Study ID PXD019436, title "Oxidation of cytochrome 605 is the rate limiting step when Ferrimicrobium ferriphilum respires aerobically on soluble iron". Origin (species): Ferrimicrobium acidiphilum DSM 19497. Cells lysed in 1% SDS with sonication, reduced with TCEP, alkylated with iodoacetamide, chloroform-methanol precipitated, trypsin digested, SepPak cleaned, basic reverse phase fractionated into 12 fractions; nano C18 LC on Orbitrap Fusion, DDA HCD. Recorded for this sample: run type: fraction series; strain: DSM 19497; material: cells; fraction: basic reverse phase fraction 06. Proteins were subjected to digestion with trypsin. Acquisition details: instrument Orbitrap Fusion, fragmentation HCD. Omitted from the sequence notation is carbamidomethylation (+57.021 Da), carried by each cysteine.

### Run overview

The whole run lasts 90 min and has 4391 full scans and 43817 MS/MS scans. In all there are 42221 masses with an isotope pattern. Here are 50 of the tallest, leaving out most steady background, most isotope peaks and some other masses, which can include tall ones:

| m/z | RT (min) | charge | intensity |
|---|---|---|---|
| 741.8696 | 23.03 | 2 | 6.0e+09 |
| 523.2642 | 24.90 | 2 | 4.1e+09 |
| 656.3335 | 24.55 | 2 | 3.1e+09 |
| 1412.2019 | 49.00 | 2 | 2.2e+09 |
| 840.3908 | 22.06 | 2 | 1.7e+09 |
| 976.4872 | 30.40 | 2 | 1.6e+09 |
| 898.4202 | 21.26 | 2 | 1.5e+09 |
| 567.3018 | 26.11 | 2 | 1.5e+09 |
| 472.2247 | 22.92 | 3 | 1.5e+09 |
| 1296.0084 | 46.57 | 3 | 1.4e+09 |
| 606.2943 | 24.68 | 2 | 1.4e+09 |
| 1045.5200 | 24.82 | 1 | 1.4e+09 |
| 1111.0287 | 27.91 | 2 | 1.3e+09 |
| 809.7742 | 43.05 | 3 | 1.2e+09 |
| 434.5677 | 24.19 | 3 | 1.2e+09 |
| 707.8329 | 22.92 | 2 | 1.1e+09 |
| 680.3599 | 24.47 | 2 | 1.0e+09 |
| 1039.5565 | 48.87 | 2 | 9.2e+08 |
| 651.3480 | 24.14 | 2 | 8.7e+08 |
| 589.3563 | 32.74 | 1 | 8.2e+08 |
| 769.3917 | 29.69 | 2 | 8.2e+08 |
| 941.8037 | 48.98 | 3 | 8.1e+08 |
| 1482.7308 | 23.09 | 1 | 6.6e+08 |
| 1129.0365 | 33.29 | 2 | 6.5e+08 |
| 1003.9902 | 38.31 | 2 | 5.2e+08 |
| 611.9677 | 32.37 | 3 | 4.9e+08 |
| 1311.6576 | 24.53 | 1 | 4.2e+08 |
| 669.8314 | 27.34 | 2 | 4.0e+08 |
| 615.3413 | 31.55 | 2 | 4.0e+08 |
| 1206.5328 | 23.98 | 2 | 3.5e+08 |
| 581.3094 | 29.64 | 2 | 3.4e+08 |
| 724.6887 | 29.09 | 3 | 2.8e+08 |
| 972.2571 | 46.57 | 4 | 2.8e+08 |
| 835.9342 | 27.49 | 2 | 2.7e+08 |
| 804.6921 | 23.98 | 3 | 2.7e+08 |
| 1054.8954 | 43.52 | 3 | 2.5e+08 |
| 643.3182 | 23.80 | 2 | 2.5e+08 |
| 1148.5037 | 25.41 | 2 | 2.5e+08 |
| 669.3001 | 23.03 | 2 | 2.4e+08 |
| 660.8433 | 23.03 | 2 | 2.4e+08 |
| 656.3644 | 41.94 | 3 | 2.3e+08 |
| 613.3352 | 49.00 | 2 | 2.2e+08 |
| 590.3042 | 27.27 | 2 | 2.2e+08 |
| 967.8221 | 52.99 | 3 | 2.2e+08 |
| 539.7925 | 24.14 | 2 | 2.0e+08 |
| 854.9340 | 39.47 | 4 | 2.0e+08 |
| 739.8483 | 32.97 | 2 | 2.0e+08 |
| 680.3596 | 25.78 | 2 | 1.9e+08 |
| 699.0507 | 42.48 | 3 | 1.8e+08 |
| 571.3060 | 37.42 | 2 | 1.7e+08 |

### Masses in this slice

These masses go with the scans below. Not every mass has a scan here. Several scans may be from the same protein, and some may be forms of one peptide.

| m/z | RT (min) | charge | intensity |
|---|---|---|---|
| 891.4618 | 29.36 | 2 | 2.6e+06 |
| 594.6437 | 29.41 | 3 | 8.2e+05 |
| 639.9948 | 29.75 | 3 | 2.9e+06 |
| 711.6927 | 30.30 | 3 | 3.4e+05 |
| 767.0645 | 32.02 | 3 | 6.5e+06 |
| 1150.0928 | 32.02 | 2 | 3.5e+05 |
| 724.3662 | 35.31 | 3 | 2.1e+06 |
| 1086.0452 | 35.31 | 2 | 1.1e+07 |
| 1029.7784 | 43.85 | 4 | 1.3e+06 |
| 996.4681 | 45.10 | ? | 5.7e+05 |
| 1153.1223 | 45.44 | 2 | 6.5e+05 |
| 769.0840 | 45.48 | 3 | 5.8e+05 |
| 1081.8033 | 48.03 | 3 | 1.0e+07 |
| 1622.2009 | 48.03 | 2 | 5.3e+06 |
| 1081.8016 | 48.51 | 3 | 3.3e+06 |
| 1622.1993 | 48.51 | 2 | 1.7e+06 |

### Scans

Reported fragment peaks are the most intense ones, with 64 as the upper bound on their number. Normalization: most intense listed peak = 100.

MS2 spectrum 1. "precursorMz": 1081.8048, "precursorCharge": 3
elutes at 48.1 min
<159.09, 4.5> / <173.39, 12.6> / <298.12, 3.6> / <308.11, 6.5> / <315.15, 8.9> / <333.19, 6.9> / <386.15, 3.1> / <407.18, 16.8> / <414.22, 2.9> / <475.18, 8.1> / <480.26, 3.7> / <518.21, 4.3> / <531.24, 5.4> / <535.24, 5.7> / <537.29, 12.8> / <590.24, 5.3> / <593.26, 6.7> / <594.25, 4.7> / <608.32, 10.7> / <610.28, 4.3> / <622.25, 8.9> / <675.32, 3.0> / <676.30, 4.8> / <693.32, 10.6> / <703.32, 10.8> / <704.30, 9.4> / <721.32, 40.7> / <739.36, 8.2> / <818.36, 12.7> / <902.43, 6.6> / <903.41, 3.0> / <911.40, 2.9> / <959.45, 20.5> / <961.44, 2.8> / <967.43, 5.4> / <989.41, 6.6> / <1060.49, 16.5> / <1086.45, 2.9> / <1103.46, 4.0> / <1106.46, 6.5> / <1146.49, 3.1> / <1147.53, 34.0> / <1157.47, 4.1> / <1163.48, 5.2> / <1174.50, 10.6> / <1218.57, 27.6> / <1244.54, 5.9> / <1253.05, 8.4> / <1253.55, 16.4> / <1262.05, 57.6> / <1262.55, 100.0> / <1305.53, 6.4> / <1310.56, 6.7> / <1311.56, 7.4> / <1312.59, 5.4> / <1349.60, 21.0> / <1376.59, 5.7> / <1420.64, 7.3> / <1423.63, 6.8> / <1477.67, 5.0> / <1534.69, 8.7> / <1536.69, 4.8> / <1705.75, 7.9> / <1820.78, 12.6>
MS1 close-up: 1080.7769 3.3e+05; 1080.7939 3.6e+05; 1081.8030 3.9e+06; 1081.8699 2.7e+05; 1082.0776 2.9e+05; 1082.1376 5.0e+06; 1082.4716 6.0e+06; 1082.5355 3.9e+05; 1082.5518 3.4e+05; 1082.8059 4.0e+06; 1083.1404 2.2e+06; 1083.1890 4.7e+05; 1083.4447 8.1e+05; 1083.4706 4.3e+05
Candidate: WQCFVPCGAGFLN(deam)GNGGAMASTGYMAGFWK
ID confidence: 90%
Not ruled out: WQCFVPCGAGFLNGN(deam)GGAMASTGYMAGFWK - 10%
Positional isomers that this scan does not fully resolve.
Interpreted peaks, taking the likeliest candidate: imm W 159.09; b2-NH3 298.12; CF internal 308.11; b2 315.15; y2 333.19; PCGA internal 386.15; CFV internal 407.18; b3 475.18; y3 480.26; QCFV internal 535.24; y4 537.29; PCGAGF internal 590.24; a4 594.25; y5 608.32; b4 622.25; a5 693.32; b5 721.32; y6 739.36; y7 902.43; y8 959.45; y19++ 967.43; y9 1060.49; b9 1106.46; y10 1147.53; b10 1163.48; y11 1218.57; y25-H2O++ 1253.05; y25-NH3++ 1253.55; y25++ 1262.05; y25++ isotope 1262.55; b11 1310.56; b11 isotope 1311.56; y12 1349.60; y13 1420.64; b12 1423.63; y14 1477.67; y15 1534.69; y17 1705.75; y18 1820.78

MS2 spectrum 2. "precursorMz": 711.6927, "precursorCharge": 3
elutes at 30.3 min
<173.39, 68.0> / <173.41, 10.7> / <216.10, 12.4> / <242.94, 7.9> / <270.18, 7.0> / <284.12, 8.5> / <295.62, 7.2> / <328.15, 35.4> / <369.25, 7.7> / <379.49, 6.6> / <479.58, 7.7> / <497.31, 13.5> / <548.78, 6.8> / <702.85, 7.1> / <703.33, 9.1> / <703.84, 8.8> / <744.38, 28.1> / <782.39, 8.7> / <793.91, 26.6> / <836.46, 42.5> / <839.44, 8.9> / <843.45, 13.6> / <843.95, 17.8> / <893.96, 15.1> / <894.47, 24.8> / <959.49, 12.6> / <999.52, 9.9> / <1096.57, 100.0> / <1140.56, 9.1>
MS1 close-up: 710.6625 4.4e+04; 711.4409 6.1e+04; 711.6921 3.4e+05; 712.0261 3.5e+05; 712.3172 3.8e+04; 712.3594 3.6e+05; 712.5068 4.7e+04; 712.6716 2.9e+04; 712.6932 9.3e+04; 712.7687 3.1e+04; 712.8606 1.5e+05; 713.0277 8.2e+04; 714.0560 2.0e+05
Candidate: TNMTVVGETDRGELVELNR
ID confidence: 90%
Interpreted peaks: b2 216.10; y13++ 744.38; y14++ 793.91; y15++ 843.45; y15++ isotope 843.95; y16++ 893.96; y16++ isotope 894.47; y17++ 959.49

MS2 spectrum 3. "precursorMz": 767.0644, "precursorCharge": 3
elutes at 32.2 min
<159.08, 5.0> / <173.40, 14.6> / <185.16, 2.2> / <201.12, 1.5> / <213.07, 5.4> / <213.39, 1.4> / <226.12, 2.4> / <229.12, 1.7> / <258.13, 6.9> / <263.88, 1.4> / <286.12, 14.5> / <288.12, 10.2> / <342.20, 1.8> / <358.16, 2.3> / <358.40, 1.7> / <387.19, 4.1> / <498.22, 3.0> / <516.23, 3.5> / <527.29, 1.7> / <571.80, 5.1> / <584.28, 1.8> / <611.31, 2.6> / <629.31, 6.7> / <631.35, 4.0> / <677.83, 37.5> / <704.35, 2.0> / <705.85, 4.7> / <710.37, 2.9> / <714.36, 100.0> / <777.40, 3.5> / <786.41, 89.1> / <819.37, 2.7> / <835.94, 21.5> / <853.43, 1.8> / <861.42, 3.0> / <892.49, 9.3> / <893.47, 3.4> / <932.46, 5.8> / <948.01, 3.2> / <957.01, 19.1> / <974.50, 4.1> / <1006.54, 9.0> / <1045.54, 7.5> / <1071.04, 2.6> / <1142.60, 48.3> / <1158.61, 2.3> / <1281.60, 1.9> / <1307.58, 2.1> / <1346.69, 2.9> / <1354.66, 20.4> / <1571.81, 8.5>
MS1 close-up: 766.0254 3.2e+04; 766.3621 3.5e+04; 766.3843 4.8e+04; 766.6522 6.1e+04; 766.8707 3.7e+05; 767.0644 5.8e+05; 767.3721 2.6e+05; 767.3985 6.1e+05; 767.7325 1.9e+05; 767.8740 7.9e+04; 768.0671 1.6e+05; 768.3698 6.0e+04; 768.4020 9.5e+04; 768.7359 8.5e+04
Candidate: SAEVELVPQSTLAIDDAGEARK
ID confidence: 99%
Interpreted peaks: b2 159.08; EV-CO internal 201.12; PQ internal 226.12; EV internal 229.12; b3 288.12; VEL internal 342.20; EVE internal 358.16; b4 387.19; b5-H2O 498.22; b5 516.23; b6-H2O 611.31; b6 629.31; y6 631.35; b7-H2O 710.37; y15-H2O++ 777.40; y15++ 786.41; y16++ 835.94; y8 861.42; y17++ 892.49; y18-H2O++ 948.01; y18++ 957.01; y9 974.50; y19++ 1006.54; y10 1045.54; y11 1158.61; y13 1346.69; y15 1571.81

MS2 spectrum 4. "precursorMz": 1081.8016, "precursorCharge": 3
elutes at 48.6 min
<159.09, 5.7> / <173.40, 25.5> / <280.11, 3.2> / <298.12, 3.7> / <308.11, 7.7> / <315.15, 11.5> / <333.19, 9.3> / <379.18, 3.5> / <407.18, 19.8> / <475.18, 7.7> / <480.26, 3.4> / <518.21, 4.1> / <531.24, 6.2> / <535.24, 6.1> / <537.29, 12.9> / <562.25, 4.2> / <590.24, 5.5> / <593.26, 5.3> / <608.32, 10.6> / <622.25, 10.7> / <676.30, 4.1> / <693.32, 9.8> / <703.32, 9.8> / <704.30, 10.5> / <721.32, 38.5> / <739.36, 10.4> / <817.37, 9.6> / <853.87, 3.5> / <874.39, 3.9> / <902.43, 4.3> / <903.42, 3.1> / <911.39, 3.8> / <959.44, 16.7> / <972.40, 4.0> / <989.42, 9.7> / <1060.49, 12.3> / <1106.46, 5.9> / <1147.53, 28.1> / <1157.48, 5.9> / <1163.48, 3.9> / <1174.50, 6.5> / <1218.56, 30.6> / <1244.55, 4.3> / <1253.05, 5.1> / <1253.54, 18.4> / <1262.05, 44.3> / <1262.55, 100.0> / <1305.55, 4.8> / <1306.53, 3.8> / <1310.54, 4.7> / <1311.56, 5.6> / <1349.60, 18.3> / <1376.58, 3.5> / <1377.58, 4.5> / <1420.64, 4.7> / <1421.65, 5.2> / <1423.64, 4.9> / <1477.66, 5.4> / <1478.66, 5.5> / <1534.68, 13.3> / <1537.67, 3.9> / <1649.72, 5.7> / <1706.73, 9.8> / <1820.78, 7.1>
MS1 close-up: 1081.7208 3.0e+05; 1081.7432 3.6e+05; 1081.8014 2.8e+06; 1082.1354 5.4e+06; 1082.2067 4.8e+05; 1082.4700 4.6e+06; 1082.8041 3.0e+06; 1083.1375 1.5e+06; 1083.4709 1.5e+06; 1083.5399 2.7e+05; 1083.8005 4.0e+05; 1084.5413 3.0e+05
The same precursor as scan 1 and at about the same time. A modification may sit on another residue here, which would move the fragments between the two sites. Shared peaks include that scan's y10, y11, y12, y13, y14, y15, y18 and y25++.
Candidate: WQCFVPCGAGFLNGN(deam)GGAMASTGYMAGFWK
ID confidence: 98%
Interpreted peaks: imm W 159.09; CF-CO internal 280.11; b2-NH3 298.12; CF internal 308.11; b2 315.15; y2 333.19; CFV internal 407.18; b3 475.18; y3 480.26; QCFV internal 535.24; y4 537.29; PCGAGF internal 590.24; y5 608.32; b4 622.25; a5 693.32; b5-NH3 704.30; b5 721.32; y6 739.36; y17++ 853.87; y7 902.43; y8 959.44; y9 1060.49; b9 1106.46; y10 1147.53; b10 1163.48; y11 1218.56; y25-H2O++ 1253.05; y25-NH3++ 1253.54; y25++ 1262.05; y25++ isotope 1262.55; b11 1310.54; b11 isotope 1311.56; y12 1349.60; y13 1420.64; y13 isotope 1421.65; b12 1423.64; y14 1477.66; y14 isotope 1478.66; y15 1534.68; b13 1537.67; y16 1649.72; y17 1706.73; y18 1820.78

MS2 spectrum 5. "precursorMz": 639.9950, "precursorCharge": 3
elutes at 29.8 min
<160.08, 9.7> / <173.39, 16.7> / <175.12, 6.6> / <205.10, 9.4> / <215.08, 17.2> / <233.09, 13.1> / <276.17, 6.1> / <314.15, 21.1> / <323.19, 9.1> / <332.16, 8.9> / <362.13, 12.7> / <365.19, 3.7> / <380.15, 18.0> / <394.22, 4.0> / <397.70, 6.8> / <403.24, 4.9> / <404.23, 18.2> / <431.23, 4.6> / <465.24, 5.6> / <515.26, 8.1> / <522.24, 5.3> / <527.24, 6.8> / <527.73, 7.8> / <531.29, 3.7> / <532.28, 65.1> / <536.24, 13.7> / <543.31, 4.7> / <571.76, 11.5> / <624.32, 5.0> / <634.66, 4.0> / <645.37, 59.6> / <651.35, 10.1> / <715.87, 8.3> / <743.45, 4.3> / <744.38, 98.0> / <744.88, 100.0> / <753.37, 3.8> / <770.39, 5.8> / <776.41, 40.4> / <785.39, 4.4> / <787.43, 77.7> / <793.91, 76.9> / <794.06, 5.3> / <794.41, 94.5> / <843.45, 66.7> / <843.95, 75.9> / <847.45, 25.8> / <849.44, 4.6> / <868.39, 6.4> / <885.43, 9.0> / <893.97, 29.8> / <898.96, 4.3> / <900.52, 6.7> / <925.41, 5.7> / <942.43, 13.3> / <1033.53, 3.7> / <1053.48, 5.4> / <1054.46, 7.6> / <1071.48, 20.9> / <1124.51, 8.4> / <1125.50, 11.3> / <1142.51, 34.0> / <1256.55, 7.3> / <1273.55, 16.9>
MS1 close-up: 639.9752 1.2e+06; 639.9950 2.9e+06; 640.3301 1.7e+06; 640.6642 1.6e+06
Against scan 2, the neutral mass is about 215.09 Da lighter. Shared peaks include that scan's y13++, y14++, y15++ and y16++.
Candidate: MTVVGETDRGELVELNR
ID confidence: 99%
Interpreted peaks: y1 175.12; a2 205.10; b2-H2O 215.08; b2 233.09; b3-H2O 314.15; b3 332.16; a4 403.24; b4 431.23; y4 531.29; y9++ 543.31; y11++ 651.35; y12++ 715.87; y6 743.45; y13++ 744.38; y13++ isotope 744.88; y14-NH3++ 785.39; y14++ 793.91; y14++ isotope 794.41; y15++ 843.45; y15++ isotope 843.95; y16++ 893.97

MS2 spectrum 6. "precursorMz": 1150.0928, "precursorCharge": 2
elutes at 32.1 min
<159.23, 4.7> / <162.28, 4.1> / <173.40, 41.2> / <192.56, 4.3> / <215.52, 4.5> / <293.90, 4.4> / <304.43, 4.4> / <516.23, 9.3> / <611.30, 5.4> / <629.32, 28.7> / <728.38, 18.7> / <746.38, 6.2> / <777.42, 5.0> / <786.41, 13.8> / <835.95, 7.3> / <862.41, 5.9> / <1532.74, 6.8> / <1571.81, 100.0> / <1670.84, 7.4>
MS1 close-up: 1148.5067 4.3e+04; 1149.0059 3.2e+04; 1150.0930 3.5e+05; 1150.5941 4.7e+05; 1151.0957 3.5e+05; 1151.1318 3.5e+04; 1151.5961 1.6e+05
The same neutral mass as scan 3, in a different charge state and at about the same time. The peaks in common include scan 3's b5, b6, y15, y15++ and y16++.
Candidate: SAEVELVPQSTLAIDDAGEARK
ID confidence: 60%
Interpreted peaks: b5 516.23; b6-H2O 611.30; b6 629.32; b7 728.38; y7 746.38; y15++ 786.41; y16++ 835.95; y15 1571.81

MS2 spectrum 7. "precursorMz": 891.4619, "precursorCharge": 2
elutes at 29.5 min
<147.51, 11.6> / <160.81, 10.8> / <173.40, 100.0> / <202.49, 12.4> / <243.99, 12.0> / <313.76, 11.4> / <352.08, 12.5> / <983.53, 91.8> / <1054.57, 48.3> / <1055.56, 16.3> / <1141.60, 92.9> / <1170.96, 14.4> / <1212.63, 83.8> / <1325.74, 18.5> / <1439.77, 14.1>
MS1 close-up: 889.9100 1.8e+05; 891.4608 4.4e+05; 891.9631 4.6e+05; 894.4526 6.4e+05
Candidate: EAAANLASAPIQQVENR
ID confidence: 90%
Interpreted peaks: y8 983.53; y9 1054.57; y10 1141.60; y11 1212.63; y12 1325.74; y13 1439.77

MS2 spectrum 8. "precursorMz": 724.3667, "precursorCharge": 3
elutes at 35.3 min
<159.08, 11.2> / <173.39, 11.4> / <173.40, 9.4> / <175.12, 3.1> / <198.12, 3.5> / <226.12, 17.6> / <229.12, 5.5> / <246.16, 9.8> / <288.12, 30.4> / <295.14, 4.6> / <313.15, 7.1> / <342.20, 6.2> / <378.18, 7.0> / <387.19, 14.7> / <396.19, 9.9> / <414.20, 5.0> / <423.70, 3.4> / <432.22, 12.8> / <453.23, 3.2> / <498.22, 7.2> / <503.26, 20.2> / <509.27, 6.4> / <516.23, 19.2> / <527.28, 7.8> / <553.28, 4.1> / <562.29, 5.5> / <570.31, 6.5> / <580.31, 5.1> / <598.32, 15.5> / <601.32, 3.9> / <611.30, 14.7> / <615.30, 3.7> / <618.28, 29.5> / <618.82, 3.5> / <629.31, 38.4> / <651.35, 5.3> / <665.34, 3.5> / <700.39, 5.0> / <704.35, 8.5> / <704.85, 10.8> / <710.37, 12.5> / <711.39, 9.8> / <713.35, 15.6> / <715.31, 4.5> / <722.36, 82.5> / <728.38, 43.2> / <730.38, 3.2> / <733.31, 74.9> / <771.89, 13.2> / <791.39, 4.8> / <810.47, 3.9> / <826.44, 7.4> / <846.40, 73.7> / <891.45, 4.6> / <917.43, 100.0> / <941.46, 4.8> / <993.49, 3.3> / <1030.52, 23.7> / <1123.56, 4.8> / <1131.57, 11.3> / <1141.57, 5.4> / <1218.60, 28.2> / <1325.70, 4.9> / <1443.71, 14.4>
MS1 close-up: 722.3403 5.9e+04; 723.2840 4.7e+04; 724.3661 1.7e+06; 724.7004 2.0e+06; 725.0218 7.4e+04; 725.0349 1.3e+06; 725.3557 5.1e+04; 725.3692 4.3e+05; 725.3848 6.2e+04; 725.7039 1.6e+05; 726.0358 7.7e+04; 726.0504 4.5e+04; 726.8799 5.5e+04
Against scan 3, this peptide measures about 128.09 Da lighter. The peaks in common include scan 3's b2, b3, b4, b5 and b6. Moved by the same mass: that scan's y6 to 503.26 (y5 here), y8 to 733.31 (y7 here), y9 to 846.40 (y8 here), y10 to 917.43 (y9 here), y11 to 1030.52 (y10 here).
Candidate: SAEVELVPQSTLAIDDAGEAR
ID confidence: 99%
Interpreted peaks: b2 159.08; y1 175.12; PQ-CO internal 198.12; PQ internal 226.12; EV internal 229.12; y2 246.16; b3 288.12; PQS-H2O internal 295.14; PQS internal 313.15; VEL internal 342.20; b4 387.19; PQST internal 414.20; y8++ 423.70; y4 432.22; b5-H2O 498.22; y5 503.26; b5 516.23; PQSTL internal 527.28; PQSTLA internal 598.32; a6 601.32; b6-H2O 611.30; y6 618.28; b6 629.31; a7 700.39; b7-H2O 710.37; y14-H2O++ 713.35; y7-H2O 715.31; y14++ 722.36; b7 728.38; y7 733.31; y15++ 771.89; y8 846.40; y9 917.43; y10 1030.52; b11-H2O 1123.56; y11 1131.57; b11 1141.57; y12 1218.60; b13 1325.70; y14 1443.71

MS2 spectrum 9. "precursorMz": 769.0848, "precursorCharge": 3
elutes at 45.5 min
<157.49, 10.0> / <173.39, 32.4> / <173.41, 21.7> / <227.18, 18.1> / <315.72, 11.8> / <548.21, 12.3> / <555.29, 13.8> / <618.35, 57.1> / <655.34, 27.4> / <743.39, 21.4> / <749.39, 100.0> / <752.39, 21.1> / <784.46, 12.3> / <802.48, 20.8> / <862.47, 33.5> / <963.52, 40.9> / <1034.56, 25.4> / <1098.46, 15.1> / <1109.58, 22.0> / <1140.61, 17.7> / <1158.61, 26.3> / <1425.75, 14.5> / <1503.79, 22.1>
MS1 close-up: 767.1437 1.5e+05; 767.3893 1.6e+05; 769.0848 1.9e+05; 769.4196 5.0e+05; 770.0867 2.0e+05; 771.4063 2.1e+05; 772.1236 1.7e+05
Candidate: ILTTIIM(ox)PDSGLATIMGVDVTK
ID confidence: 90%
Interpreted peaks: b2 227.18; y6 618.35; y15-H2O++ 743.39; y7 749.39; y15++ 752.39; b7-H2O 784.46; b7 802.48; y8 862.47; y9 963.52; y10 1034.56; b11-H2O 1140.61; b11 1158.61; b14-H2O 1425.75; y15 1503.79

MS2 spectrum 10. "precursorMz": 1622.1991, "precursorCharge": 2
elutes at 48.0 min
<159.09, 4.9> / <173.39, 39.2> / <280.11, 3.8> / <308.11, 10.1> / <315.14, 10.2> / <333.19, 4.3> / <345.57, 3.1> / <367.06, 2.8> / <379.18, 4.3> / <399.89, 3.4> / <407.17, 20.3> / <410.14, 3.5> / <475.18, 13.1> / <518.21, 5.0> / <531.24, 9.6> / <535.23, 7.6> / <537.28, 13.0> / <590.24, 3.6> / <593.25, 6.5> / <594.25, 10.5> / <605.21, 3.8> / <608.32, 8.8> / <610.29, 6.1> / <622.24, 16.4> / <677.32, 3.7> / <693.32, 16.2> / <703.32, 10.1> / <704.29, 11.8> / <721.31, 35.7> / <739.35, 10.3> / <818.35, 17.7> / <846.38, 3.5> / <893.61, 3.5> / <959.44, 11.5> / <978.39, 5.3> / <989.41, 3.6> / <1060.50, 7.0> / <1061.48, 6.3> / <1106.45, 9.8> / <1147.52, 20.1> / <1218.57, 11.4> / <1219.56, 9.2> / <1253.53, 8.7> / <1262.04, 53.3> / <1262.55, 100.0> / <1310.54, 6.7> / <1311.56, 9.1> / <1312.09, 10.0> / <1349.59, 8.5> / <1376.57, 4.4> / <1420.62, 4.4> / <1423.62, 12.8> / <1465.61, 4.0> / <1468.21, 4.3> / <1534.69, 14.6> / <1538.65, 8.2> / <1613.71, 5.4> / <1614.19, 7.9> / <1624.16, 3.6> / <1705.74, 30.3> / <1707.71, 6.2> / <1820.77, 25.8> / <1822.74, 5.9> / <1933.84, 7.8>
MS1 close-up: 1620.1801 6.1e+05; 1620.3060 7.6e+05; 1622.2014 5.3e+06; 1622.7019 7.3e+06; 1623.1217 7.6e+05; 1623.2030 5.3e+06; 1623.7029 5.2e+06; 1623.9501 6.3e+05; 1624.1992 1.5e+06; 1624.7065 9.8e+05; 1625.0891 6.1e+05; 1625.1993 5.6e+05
Same neutral mass as scan 4, at another charge. A modification may sit on another residue here, which would move the fragments between the two sites. Recurring here: scan 4's y9, y10, y11, y12, y13, y15, y18 and y25++.
Candidate: WQCFVPCGAGFLN(deam)GNGGAMASTGYMAGFWK
ID confidence: 99%
Interpreted peaks: imm W 159.09; CF-CO internal 280.11; CF internal 308.11; b2 315.14; y2 333.19; CFV internal 407.17; b3 475.18; QCFV internal 535.23; y4 537.28; a4 594.25; b4-NH3 605.21; y5 608.32; b4 622.24; a5 693.32; b5-NH3 704.29; b5 721.31; y6 739.35; b6 818.35; y8 959.44; b7 978.39; y9 1060.50; b9 1106.45; y10 1147.52; y11 1218.57; y25-NH3++ 1253.53; y25++ 1262.04; y25++ isotope 1262.55; b11 1310.54; y26++ 1311.56; y12 1349.59; y13 1420.62; b12 1423.62; y15 1534.69; b13 1538.65; y17 1705.74; y18 1820.77; y19 1933.84

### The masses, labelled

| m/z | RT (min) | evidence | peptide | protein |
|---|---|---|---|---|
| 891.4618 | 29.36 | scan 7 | EAAANLASAPIQQVENR | drrA1 |
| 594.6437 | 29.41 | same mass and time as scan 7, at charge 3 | EAAANLASAPIQQVENR | drrA1 |
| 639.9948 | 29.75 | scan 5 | MTVVGETDRGELVELNR | LarA-like N-terminal domain-containing protein (A0A0D8FUL5) |
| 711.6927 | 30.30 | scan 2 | TNMTVVGETDRGELVELNR | LarA-like N-terminal domain-containing protein (A0A0D8FUL5) |
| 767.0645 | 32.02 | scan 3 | SAEVELVPQSTLAIDDAGEARK | Probable transcriptional regulatory protein FEAC_02710 (A0A0D8FY58) |
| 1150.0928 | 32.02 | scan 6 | SAEVELVPQSTLAIDDAGEARK (uncertain) | Probable transcriptional regulatory protein FEAC_02710 (A0A0D8FY58), if the peptide is right |
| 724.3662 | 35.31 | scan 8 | SAEVELVPQSTLAIDDAGEAR | Probable transcriptional regulatory protein FEAC_02710 (A0A0D8FY58) |
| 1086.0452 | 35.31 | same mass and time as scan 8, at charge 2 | SAEVELVPQSTLAIDDAGEAR | Probable transcriptional regulatory protein FEAC_02710 (A0A0D8FY58) |
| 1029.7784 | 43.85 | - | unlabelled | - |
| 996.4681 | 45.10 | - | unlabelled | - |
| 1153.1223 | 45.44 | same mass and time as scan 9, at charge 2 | ILTTIIM(ox)PDSGLATIMGVDVTK | drrA1 |
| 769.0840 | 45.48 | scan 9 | ILTTIIM(ox)PDSGLATIMGVDVTK | drrA1 |
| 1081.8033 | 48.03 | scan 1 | WQCFVPCGAGFLN(deam)GNGGAMASTGYMAGFWK (site uncertain) | Uncharacterized protein (A0A0D8FU75) |
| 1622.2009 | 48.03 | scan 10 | WQCFVPCGAGFLN(deam)GNGGAMASTGYMAGFWK | Uncharacterized protein (A0A0D8FU75) |
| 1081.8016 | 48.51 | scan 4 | WQCFVPCGAGFLNGN(deam)GGAMASTGYMAGFWK | Uncharacterized protein (A0A0D8FU75) |
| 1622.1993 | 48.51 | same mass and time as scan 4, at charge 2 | WQCFVPCGAGFLNGN(deam)GGAMASTGYMAGFWK | Uncharacterized protein (A0A0D8FU75) |

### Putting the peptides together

- Scans 2 and 5: 2 peptides of LarA-like N-terminal domain-containing protein (FEAC_14380, A0A0D8FUL5). These scans cover residues 160-178 of its 528 residues.
- Scans 3 and 8: 2 peptides of Probable transcriptional regulatory protein FEAC_02710 (FEAC_02710, A0A0D8FY58). These scans cover residues 195-216 of its 249 residues. Scan 6 may belong here too.
- Scans 7 and 9: 2 peptides of Daunorubicin/doxorubicin resistance ATP-binding protein DrrA (drrA1, A0A0D8FWB1). These scans cover residues 50-71 and 247-263 of its 318 residues.